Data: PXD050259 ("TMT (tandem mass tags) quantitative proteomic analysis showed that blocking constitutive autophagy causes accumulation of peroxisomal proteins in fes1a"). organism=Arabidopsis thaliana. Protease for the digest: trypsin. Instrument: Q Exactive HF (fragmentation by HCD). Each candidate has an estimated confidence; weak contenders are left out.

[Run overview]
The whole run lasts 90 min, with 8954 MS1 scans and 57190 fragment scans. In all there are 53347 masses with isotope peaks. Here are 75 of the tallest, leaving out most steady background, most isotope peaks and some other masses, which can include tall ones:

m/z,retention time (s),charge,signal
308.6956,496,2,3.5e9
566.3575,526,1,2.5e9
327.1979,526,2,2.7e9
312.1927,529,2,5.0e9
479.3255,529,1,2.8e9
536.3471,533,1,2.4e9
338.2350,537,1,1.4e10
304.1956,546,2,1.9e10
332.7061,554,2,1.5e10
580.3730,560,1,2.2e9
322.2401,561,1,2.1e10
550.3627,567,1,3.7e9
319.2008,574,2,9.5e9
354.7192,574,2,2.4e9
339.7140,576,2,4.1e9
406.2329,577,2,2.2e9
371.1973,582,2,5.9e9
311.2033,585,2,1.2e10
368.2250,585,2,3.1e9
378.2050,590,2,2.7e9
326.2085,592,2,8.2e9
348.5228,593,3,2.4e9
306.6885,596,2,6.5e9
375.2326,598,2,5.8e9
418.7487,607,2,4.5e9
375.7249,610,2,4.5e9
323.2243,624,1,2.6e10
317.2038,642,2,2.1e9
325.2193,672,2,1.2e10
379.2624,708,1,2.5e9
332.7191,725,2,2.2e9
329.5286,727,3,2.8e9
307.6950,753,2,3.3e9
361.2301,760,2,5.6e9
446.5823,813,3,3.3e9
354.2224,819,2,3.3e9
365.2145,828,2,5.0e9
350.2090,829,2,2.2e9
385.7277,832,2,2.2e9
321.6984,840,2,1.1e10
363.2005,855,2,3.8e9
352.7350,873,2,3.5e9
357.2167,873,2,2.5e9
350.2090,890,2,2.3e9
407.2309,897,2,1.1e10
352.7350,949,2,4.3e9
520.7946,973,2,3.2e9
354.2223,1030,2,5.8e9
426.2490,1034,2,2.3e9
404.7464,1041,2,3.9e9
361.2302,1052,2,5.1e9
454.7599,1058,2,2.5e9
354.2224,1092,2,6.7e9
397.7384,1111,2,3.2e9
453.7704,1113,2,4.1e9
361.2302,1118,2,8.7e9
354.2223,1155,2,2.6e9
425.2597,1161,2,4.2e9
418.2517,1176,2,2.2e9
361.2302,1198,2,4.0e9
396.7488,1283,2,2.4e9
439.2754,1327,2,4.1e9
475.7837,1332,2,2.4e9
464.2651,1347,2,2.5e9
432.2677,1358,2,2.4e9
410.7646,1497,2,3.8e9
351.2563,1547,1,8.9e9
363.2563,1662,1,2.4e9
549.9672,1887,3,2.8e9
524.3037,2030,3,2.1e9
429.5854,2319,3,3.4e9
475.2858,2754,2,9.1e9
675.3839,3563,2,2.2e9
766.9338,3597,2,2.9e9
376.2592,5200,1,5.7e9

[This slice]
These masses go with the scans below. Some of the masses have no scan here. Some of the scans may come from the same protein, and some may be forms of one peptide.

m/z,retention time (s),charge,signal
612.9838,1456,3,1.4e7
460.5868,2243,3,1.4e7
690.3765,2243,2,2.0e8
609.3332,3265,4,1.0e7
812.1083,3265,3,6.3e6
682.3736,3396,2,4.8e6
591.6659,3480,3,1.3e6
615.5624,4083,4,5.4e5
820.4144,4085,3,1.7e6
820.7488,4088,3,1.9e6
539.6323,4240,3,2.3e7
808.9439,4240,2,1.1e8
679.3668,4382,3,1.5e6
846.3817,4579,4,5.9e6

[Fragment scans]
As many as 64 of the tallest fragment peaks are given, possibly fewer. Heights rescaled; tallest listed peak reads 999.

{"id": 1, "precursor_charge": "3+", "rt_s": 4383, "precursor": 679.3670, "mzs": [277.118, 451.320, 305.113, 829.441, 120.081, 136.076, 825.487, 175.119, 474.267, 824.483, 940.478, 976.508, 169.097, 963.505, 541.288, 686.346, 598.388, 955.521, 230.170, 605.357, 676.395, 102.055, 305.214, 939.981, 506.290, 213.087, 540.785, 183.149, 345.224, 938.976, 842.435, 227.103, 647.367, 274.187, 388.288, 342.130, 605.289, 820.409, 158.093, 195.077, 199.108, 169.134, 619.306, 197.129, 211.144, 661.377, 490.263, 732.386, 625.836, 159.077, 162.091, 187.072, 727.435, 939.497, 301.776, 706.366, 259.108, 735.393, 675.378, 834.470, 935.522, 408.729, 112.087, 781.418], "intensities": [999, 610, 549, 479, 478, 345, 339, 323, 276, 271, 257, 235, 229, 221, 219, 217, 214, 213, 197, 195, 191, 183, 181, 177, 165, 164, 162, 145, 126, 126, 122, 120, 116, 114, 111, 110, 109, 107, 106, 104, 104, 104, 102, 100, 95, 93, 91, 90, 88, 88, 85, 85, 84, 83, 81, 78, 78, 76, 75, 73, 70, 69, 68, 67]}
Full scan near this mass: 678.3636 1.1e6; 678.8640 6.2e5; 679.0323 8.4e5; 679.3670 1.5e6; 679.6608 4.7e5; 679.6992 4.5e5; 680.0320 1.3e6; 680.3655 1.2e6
Marked peaks:
imm. F	120.081
y1	175.119
y4	474.267
b6++ isotope	541.288
y6	686.346
y9	955.521
imm. E	102.055
intact tag	305.214
b6++	540.785
y3	345.224
y8	842.435
y1-NH3	158.093
y13+++	490.263
b8++	625.836
b9++	675.378
imm. R-NH3	112.087
b11++	781.418
Top hit: [TMTpro]-FDREIDIGVPDEIGR at M+1
Confidence: near certain, 99%
Source protein: Cell division control protein 48 homolog A (CDC48A, P54609) (or a close relative)

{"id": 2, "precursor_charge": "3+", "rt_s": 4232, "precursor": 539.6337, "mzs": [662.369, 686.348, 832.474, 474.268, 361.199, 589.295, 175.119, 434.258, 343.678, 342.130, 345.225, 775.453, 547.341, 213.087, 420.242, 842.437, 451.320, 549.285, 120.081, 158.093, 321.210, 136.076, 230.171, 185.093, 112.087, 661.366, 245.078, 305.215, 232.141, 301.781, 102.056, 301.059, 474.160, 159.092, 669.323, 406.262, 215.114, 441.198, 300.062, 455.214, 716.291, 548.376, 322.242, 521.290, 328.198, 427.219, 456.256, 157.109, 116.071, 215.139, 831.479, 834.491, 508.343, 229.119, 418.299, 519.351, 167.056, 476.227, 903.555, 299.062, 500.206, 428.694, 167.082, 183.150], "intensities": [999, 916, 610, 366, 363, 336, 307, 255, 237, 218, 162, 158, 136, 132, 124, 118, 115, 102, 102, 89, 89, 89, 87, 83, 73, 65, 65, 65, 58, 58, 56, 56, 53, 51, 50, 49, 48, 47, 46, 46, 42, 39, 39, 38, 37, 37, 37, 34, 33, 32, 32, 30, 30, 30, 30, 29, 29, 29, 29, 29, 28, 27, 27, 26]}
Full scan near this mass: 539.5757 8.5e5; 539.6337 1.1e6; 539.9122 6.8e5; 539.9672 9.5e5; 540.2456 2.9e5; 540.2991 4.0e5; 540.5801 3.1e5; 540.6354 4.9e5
Marked peaks:
b3	662.369
y6	686.348
b5	832.474
y4	474.268
y5	589.295
y1	175.119
b1	434.258
y6++	343.678
int. PDE	342.130
y3	345.225
b4	775.453
b2	547.341
int. PD	213.087
y8	842.437
y1-NH3	158.093
int. PD-CO	185.093
imm. R-NH3	112.087
int. DE	245.078
intact tag	305.215
y2	232.141
imm. E	102.056
y6-NH3	669.323
a1	406.262
y2-NH3	215.114
int. VPDE	441.198
int. PDEI	455.214
y3-NH3	328.198
y4-H2O	456.256
y1-H2O	157.109
int. ID	229.119
a2	519.351
Top hit: [TMTpro]-EIDIGVPDEIGR
Confidence: near certain, 99%
Source protein: Cell division control protein 48 homolog A (CDC48A, P54609) (or a close relative)

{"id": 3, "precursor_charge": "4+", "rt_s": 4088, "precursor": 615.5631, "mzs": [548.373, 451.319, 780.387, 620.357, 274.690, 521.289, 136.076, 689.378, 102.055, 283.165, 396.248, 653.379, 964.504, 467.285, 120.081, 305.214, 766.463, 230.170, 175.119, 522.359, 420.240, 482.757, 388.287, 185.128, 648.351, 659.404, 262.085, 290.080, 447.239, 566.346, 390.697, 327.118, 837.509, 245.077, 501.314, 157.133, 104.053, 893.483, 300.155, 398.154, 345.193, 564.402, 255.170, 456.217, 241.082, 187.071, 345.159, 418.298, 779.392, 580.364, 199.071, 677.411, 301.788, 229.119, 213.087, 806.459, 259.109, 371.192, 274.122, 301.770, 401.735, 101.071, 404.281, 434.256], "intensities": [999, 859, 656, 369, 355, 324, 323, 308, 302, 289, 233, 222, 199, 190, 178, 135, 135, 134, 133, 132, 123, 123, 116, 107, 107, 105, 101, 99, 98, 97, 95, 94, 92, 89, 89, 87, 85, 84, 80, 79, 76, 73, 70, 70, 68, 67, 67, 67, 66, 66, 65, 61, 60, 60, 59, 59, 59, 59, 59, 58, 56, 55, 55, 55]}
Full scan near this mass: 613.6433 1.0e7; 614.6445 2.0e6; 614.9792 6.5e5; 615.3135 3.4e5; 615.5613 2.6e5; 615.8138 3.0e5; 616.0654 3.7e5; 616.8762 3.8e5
Marked peaks:
y2	548.373
y1	451.319
b4	780.387
b3	620.357
y2++	274.690
b2	521.289
imm. E	102.055
b6	964.504
intact tag	305.214
b1	420.240
int. IA	185.128
y3-H2O	659.404
int. TC[Carbamidomethyl]	262.085
int. C[Carbamidomethyl]E	290.080
int. DE	245.077
int. IA-CO	157.133
int. LAD	300.155
int. AD	187.071
int. C[Carbamidomethyl]IA	345.159
y3	677.411
y4	806.459
int. ALAD	371.192
int. C[Carbamidomethyl]I	274.122
Top hit: [TMTpro]-DTVC[Carbamidomethyl]IALADETC[Carbamidomethyl]EEPK[TMTpro]
Confidence: near certain, 99%
Source protein: Cell division control protein 48 homolog A (CDC48A, P54609) (or a close relative)

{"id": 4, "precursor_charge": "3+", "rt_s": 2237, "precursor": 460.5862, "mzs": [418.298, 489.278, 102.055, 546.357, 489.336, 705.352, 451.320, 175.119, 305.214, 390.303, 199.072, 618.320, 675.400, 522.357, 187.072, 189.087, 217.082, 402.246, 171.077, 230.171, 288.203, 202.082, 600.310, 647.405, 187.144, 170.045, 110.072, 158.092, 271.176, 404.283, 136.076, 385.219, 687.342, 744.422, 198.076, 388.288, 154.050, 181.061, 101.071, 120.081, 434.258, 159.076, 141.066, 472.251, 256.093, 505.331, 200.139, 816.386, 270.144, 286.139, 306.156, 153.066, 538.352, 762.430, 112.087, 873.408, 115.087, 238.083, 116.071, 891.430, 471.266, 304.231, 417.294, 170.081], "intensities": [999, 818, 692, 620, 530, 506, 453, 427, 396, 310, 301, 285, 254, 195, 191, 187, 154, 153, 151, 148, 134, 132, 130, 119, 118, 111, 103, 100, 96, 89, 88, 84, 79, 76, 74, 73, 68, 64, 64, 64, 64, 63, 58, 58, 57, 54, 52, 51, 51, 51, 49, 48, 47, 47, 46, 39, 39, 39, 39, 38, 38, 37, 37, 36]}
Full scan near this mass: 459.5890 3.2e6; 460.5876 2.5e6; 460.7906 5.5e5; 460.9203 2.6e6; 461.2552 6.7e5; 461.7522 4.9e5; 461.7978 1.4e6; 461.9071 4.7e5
Marked peaks:
b1	418.298
y4	489.278
imm. E	102.055
b3	546.357
b2	489.336
y6	705.352
y1	175.119
intact tag	305.214
a1	390.303
int. ES-H2O	199.072
y5	618.320
b4	675.400
int. GE	187.072
int. ES-CO	189.087
int. ES	217.082
y3	402.246
y2	288.203
int. SN	202.082
y5-H2O	600.310
a4	647.405
y1-NH3	158.092
y2-NH3	271.176
y3-NH3	385.219
y6-H2O	687.342
b5-H2O	744.422
int. GE-CO	159.076
y4-NH3	472.251
y7-H2O	816.386
b5	762.430
imm. R-NH3	112.087
y8-H2O	873.408
y4-H2O	471.266
Top hit: [TMTpro]-LAGESESNLR
Confidence: near certain, 99%
Source protein: Cell division control protein 48 homolog A (CDC48A, P54609) (or a close relative)

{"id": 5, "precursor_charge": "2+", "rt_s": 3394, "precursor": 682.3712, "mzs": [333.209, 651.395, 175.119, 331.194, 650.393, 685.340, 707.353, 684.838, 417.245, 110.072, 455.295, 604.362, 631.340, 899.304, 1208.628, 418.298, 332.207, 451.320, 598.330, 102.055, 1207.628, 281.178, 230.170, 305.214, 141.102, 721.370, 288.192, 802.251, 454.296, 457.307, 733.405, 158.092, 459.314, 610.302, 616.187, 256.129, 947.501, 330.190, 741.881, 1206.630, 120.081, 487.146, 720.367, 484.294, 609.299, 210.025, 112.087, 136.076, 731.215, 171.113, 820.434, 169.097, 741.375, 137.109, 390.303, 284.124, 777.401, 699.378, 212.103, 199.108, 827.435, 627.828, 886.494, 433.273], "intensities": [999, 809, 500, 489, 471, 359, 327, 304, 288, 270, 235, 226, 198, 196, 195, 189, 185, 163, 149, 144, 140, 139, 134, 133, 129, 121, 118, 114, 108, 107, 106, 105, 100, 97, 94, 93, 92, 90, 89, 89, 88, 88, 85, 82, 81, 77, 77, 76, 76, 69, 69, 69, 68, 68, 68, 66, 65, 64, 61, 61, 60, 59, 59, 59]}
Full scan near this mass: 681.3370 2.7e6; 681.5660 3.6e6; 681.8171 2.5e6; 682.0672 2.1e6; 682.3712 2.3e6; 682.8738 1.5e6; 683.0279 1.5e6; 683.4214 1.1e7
Marked peaks:
y1	175.119
y3	417.245
y5	631.340
b1	418.298
imm. E	102.055
intact tag	305.214
b4	733.405
y1-NH3	158.092
b6	947.501
imm. R-NH3	112.087
a1	390.303
Top hit: [TMTpro]-LAEDVDLER
Confidence: very likely, 90%
Source protein: Cell division control protein 48 homolog A (CDC48A, P54609) (or a close relative)
Likely interfering peptide: [TMTpro]-SEADIEASLQTPSPAAR, 3+, precursor 683.03. Ions: y6 598.330, y7 699.378, b4 707.353, b5 820.434, y8 827.435

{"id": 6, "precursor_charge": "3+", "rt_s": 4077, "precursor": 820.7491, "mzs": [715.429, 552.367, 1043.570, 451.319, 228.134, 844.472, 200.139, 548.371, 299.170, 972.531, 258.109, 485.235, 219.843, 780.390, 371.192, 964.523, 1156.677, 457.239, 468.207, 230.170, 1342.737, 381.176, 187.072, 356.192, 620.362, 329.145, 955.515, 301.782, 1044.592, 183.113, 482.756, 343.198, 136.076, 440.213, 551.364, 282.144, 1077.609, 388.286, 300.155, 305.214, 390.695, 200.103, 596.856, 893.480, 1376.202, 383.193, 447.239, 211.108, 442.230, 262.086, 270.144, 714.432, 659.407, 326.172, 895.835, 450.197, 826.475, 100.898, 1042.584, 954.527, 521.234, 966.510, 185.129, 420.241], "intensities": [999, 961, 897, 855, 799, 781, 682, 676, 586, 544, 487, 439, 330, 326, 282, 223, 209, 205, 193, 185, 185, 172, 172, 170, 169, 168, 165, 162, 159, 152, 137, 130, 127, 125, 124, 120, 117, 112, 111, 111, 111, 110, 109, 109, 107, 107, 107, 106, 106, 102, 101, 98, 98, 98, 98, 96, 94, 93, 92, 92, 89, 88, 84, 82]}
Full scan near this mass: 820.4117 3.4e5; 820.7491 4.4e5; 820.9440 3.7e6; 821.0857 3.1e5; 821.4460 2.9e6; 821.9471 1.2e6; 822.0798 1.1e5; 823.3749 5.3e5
Marked peaks:
y1	451.319
y2	548.371
b4	780.390
b6	964.523
b3	620.362
b7	1077.609
intact tag	305.214
b5	893.480
y3-H2O	659.407
y5	966.510
b1	420.241
Top hit: [TMTpro]-DTVC[Carbamidomethyl]IALADETC[Carbamidomethyl]EEPK[TMTpro] at M+1
Confidence: near certain, 99%
Source protein: Cell division control protein 48 homolog A (CDC48A, P54609) (or a close relative)

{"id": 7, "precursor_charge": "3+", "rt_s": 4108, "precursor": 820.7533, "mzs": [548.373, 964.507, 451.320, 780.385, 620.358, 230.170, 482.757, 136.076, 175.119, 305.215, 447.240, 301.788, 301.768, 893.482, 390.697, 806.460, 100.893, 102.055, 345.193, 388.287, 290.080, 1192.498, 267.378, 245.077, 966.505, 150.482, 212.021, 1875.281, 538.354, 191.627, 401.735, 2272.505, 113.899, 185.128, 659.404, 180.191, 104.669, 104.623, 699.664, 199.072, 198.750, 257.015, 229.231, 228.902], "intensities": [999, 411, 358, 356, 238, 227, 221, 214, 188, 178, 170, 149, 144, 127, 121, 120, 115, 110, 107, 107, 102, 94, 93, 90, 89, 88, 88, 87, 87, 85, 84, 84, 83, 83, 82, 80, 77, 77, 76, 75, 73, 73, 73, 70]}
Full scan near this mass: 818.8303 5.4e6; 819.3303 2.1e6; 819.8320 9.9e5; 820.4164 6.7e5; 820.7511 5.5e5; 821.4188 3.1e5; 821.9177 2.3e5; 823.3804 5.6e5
Marked peaks:
y2	548.373
b6	964.507
y1	451.320
b4	780.385
b3	620.358
intact tag	305.215
b5	893.482
y4	806.460
imm. E	102.055
int. C[Carbamidomethyl]E	290.080
int. DE	245.077
y5	966.505
int. IA	185.128
y3-H2O	659.404
Top hit: [TMTpro]-DTVC[Carbamidomethyl]IALADETC[Carbamidomethyl]EEPK[TMTpro] at M+1
Confidence: near certain, 99%
Source protein: Cell division control protein 48 homolog A (CDC48A, P54609) (or a close relative)

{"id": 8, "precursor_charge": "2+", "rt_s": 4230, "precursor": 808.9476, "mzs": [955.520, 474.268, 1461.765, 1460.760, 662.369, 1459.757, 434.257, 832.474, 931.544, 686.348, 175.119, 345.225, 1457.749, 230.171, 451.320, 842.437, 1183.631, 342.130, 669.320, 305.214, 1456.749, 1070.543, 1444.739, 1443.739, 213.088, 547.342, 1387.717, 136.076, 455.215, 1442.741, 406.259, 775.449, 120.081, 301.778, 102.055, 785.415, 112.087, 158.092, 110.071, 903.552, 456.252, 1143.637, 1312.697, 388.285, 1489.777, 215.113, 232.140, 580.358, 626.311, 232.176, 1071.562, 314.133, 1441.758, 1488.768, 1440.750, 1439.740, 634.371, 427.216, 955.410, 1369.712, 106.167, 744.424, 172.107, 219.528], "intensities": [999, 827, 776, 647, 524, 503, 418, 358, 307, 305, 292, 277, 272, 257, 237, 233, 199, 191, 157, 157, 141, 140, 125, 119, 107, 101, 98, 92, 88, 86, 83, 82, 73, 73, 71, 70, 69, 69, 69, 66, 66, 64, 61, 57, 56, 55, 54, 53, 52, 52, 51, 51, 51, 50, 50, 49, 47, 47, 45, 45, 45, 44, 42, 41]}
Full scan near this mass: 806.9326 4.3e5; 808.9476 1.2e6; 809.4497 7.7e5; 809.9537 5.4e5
Same neutral mass as scan 2, in a different charge state and at about the same time. Recurring here: scan 2's b4, b5, y1, y2, y3, y4, y6 and y8.
Marked peaks:
y9	955.520
y4	474.268
b3	662.369
b1	434.257
b5	832.474
b6	931.544
y6	686.348
y1	175.119
y3	345.225
y8	842.437
y11	1183.631
int. PDE	342.130
y6-NH3	669.320
intact tag	305.214
y10	1070.543
int. PD	213.088
b2	547.342
int. PDEI	455.215
a1	406.259
b4	775.449
imm. E	102.055
y7	785.415
imm. R-NH3	112.087
y1-NH3	158.092
a6	903.552
y4-H2O	456.252
y2-NH3	215.113
y2	232.140
a3	634.371
Top hit: [TMTpro]-EIDIGVPDEIGR
Confidence: near certain, 99%
Source protein: Cell division control protein 48 homolog A (CDC48A, P54609) (or a close relative)

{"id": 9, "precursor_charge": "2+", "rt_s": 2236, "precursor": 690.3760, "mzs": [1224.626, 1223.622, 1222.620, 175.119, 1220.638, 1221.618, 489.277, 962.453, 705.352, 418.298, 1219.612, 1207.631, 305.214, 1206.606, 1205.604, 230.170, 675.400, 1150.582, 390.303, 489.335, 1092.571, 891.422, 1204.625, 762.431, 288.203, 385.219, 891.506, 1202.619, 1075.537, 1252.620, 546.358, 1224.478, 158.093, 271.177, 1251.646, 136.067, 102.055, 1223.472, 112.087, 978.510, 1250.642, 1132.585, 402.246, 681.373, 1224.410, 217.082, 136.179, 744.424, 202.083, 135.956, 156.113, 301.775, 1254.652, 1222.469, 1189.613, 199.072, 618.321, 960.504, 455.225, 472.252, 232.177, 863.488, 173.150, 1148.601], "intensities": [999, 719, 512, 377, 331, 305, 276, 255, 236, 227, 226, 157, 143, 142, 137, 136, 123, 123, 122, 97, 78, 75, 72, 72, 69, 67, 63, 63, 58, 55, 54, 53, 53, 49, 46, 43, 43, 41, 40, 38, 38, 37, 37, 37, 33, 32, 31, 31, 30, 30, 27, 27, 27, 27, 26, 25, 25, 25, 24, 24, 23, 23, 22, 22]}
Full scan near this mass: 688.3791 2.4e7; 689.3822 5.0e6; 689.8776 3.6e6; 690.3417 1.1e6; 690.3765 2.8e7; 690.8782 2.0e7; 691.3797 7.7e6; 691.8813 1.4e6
Same neutral mass as scan 4, in a different charge state and at about the same time. Recurring here: that scan's b4, b5, y1, y2, y3, y4, y5 and y6.
Marked peaks:
y1	175.119
y4	489.277
y9	962.453
y6	705.352
b1	418.298
intact tag	305.214
b4	675.400
a1	390.303
b2	489.335
y8	891.422
b5	762.431
y2	288.203
y3-NH3	385.219
b3	546.358
y1-NH3	158.093
y2-NH3	271.177
imm. E	102.055
imm. R-NH3	112.087
b7	978.510
y3	402.246
prec-H2O++	681.373
b5-H2O	744.424
y5	618.321
b7-H2O	960.504
y4-NH3	472.252
Top hit: [TMTpro]-LAGESESNLR
Confidence: near certain, 99%
Source protein: Cell division control protein 48 homolog A (CDC48A, P54609) (or a close relative)

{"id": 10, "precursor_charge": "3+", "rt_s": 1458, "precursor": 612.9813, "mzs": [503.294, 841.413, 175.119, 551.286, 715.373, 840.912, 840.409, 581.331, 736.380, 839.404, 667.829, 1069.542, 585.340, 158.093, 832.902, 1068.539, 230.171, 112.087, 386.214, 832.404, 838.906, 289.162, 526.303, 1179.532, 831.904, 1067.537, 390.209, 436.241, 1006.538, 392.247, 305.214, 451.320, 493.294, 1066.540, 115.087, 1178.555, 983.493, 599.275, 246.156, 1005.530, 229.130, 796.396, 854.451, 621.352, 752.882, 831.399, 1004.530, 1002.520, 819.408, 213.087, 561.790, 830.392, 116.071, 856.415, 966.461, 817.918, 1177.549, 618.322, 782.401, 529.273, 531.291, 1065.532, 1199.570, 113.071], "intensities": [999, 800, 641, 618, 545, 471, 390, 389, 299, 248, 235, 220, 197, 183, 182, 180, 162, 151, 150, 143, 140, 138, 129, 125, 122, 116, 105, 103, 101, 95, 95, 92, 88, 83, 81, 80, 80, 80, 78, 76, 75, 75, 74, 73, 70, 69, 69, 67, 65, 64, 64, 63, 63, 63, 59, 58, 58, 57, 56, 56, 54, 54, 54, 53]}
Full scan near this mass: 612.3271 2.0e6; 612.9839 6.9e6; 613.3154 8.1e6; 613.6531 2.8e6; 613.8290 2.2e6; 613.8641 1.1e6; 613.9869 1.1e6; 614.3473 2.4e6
Marked peaks:
y5	503.294
y1	175.119
y10++	551.286
y7	715.373
b4	736.380
b9++	667.829
y1-NH3	158.093
imm. R-NH3	112.087
y4	390.209
y8++	436.241
b1	392.247
intact tag	305.214
b2	493.294
y9-NH3	983.493
y2	246.156
y2-NH3	229.130
b12++	796.396
y8-NH3	854.451
b3	621.352
b11++	752.882
int. PD	213.087
b7++	561.790
b6	966.461
y6	618.322
y11-NH3	1199.570
Top hit: [TMTpro]-STQDTERPDLGSAR
Confidence: near certain, 99%
Source protein: Electron transfer flavoprotein subunit alpha, mitochondrial (ETFA, Q9C6I6)

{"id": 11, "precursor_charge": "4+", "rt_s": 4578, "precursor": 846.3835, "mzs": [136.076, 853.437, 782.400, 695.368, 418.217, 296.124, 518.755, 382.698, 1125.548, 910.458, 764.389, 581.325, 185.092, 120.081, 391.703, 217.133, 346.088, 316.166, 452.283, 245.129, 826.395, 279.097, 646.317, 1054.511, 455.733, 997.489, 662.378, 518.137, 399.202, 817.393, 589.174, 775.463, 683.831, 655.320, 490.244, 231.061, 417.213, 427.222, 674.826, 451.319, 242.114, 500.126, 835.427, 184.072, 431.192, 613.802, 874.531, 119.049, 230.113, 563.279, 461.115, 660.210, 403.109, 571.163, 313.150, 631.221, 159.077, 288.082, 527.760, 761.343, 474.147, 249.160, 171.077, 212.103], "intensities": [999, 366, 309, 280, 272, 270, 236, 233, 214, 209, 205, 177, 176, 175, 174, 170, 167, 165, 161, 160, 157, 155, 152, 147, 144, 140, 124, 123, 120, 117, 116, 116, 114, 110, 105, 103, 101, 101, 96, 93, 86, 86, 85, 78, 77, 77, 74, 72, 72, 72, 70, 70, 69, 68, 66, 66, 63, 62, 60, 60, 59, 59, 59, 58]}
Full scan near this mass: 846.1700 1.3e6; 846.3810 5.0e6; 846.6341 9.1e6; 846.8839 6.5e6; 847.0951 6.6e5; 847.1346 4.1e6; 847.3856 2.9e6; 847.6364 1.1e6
Marked peaks:
imm. Y	136.076
b5	853.437
b4	782.400
b3	695.368
y2	296.124
b9	1125.548
b6	910.458
b4-H2O	764.389
b2	581.325
imm. F	120.081
int. PF-CO	217.133
int. DDD	346.088
int. PFA	316.166
b1	452.283
int. PF	245.129
y2-NH3	279.097
b8	1054.511
b7	997.489
int. DD	231.061
int. PFAT	417.213
b5-H2O	835.427
int. ADPF	431.192
int. GAT	230.113
int. DDDD	461.115
int. GDDD	403.109
int. SA	159.077
int. GDD	288.082
int. GAT-H2O	212.103
Top hit: [TMTpro]-FENSAGSGATTGVADPFATSAAAAGDDDDLYN
Confidence: very likely, 90%
Source protein: Cell division control protein 48 homolog A (CDC48A, P54609)

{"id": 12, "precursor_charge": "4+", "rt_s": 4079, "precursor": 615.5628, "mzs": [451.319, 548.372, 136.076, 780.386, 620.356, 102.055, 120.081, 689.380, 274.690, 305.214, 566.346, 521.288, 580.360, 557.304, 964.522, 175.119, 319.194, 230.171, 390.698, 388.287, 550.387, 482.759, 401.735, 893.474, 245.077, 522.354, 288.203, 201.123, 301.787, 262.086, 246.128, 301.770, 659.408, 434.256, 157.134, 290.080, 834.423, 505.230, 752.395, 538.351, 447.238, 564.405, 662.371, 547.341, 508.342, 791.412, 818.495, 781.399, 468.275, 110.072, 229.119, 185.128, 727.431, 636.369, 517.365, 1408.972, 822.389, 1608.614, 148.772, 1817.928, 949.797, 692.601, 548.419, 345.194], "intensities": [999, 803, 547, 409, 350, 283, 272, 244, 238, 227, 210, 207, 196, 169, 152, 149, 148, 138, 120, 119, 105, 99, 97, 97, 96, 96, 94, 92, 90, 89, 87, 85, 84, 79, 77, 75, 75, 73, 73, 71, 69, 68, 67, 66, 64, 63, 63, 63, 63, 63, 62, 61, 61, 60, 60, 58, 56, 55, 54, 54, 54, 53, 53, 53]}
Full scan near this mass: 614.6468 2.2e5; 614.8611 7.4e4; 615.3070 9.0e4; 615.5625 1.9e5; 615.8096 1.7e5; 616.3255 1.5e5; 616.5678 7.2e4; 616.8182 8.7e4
Same precursor as scan 3 and at about the same time. Recurring here: that scan's b2, b3, b4, y1, y2 and y2++.
Marked peaks:
y1	451.319
y2	548.372
b4	780.386
b3	620.356
imm. E	102.055
y2++	274.690
intact tag	305.214
b2	521.288
b5	893.474
y3-H2O	659.408
a4	752.395
Top hit: [TMTpro]-DTVC[Carbamidomethyl]IALADETC[Carbamidomethyl]EEPK[TMTpro]
Confidence: very likely, 90%
Source protein: Cell division control protein 48 homolog A (CDC48A, P54609) (or a close relative)

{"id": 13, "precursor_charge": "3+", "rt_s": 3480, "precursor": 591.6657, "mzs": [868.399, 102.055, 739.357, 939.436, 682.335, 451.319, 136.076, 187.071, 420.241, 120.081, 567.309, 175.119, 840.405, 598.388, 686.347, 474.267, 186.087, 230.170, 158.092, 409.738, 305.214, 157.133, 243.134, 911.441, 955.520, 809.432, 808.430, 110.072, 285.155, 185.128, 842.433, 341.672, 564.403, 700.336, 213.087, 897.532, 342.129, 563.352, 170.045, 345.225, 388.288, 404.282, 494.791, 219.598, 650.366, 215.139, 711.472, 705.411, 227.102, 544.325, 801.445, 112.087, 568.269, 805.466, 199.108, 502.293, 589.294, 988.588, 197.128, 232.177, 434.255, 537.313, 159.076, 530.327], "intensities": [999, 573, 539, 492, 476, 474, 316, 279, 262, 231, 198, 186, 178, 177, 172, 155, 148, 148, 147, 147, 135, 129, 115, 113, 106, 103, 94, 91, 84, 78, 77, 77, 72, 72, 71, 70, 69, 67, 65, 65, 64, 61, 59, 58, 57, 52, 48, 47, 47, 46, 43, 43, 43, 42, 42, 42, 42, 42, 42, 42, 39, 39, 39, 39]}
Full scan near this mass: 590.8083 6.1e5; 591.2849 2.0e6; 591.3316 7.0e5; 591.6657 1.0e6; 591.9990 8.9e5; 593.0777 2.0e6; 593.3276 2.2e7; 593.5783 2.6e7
Compared with scan 8, this peptide measures about 156.09 Da heavier. Recurring here: that scan's y1, y3, y4, y6, y8 and y9.
Marked peaks:
imm. E	102.055
y1	175.119
y6	686.347
y4	474.267
y1-NH3	158.092
b4++	409.738
intact tag	305.214
y9	955.520
y8	842.433
y3	345.225
b6++	494.791
b9++	650.366
b7++	544.325
b4-NH3	801.445
imm. R-NH3	112.087
y5	589.294
Top hit: [TMTpro]-REIDIGVPDEIGR
Confidence: very likely, 90%
Source protein: Cell division control protein 48 homolog A (CDC48A, P54609) (or a close relative)

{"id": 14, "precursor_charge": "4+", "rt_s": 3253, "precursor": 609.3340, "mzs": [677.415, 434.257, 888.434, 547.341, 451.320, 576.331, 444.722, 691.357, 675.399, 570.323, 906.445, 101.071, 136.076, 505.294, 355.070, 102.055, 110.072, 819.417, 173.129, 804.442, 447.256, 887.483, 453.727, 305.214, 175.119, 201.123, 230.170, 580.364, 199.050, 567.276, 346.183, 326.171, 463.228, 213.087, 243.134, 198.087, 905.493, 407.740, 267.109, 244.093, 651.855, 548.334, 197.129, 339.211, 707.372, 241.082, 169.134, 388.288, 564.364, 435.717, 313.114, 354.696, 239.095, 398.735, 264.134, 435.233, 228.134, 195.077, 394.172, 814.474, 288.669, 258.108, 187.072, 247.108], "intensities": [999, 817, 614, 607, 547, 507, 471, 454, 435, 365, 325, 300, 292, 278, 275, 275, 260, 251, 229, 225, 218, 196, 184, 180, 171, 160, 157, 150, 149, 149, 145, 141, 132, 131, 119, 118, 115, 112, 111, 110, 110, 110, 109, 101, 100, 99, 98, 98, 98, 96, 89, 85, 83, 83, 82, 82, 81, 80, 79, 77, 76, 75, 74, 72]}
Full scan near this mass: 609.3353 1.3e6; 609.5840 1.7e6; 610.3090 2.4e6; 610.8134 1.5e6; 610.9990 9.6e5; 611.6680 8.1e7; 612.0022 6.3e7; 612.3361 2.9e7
Marked peaks:
y3	677.415
b1	434.257
b2	547.341
y1	451.320
b3	675.399
y7++	570.323
imm. Q	101.071
imm. Y	136.076
imm. E	102.055
imm. H	110.072
int. TV-CO	173.129
b4	804.442
b5-H2O	887.483
intact tag	305.214
int. TV	201.123
y2	580.364
int. PVE	326.171
int. PVEH	463.228
b5	905.493
y4++	407.740
int. EH	267.109
y8++	651.855
int. PV	197.129
y3++	339.211
y9-NH3++	707.372
int. PV-CO	169.134
y4-H2O++	398.735
int. VQ	228.134
y4	814.474
int. QE	258.108
Top hit: [TMTpro]-ELQETVQYPVEHPEK[TMTpro]
Confidence: near certain, 99%
Source protein: Cell division control protein 48 homolog A (CDC48A, P54609) (or a close relative)

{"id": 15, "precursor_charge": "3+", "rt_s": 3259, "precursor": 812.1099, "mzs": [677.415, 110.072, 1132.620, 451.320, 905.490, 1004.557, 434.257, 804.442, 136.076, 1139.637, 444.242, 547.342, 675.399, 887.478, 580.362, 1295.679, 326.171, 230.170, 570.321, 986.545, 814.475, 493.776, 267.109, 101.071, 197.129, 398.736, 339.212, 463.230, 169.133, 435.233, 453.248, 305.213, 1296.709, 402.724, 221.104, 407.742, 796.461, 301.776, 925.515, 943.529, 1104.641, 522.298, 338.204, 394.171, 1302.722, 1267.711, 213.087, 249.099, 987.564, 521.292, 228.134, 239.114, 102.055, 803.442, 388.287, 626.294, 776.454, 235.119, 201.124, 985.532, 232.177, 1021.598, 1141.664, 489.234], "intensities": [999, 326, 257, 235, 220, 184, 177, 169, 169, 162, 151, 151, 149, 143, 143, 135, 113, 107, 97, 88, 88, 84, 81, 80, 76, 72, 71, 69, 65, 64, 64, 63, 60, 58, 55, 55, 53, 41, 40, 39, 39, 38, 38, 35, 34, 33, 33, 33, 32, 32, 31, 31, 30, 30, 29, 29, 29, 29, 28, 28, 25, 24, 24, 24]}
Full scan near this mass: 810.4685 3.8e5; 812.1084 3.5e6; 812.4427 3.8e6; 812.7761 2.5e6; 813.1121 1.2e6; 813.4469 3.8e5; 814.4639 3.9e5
Same neutral mass as scan 14, in a different charge state and at about the same time. Shared peaks include that scan's b5, y1, y2, y3, y3++, y4, y4++ and y7++.
Marked peaks:
y3	677.415
imm. H	110.072
b7	1132.620
y1	451.320
b5	905.490
b6	1004.557
b1	434.257
b4	804.442
imm. Y	136.076
y7	1139.637
b2	547.342
b3	675.399
b5-H2O	887.478
y2	580.362
b8	1295.679
int. PVE	326.171
y7++	570.321
b6-H2O	986.545
y4	814.475
int. EH	267.109
imm. Q	101.071
int. PV	197.129
y4-H2O++	398.736
y3++	339.212
int. PVEH	463.230
int. PV-CO	169.133
intact tag	305.213
y4++	407.742
y4-H2O	796.461
y5-H2O	925.515
int. EH-H2O	249.099
int. VQ	228.134
int. EH-CO	239.114
imm. E	102.055
int. HP	235.119
int. TV	201.124
int. YPVE	489.234
Top hit: [TMTpro]-ELQETVQYPVEHPEK[TMTpro]
Confidence: near certain, 99%
Source protein: Cell division control protein 48 homolog A (CDC48A, P54609) (or a close relative)

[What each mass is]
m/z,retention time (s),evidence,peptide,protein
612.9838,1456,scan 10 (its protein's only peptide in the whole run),[TMTpro]-STQDTERPDLGSAR,ETFA (rests on one peptide)
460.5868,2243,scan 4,[TMTpro]-LAGESESNLR,CDC48A (or a close relative)
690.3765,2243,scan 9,[TMTpro]-LAGESESNLR,CDC48A (or a close relative)
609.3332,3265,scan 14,[TMTpro]-ELQETVQYPVEHPEK[TMTpro],CDC48A (or a close relative)
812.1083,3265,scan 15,[TMTpro]-ELQETVQYPVEHPEK[TMTpro],CDC48A (or a close relative)
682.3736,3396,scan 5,[TMTpro]-LAEDVDLER,CDC48A (or a close relative)
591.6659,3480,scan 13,[TMTpro]-REIDIGVPDEIGR,CDC48A (or a close relative)
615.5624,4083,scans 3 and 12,[TMTpro]-DTVC[Carbamidomethyl]IALADETC[Carbamidomethyl]EEPK[TMTpro],CDC48A (or a close relative)
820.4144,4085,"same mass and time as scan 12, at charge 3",[TMTpro]-DTVC[Carbamidomethyl]IALADETC[Carbamidomethyl]EEPK[TMTpro],CDC48A (or a close relative)
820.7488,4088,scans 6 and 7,[TMTpro]-DTVC[Carbamidomethyl]IALADETC[Carbamidomethyl]EEPK[TMTpro] at M+1,CDC48A (or a close relative)
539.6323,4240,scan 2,[TMTpro]-EIDIGVPDEIGR,CDC48A (or a close relative)
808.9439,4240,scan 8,[TMTpro]-EIDIGVPDEIGR,CDC48A (or a close relative)
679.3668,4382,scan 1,[TMTpro]-FDREIDIGVPDEIGR at M+1,CDC48A (or a close relative)
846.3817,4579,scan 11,[TMTpro]-FENSAGSGATTGVADPFATSAAAAGDDDDLYN,CDC48A

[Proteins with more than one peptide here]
- Scans 1, 2, 3, 4, 5, 6, 7, 8, 9, 11, 12, 13, 14 and 15: 8 peptides of Cell division control protein 48 homolog A (CDC48A, P54609). These scans cover residues 70-85, 281-290, 366-380, 393-401, 491-505 and 778-809 of its 809 residues. 7 of the peptides could also come from a close relative.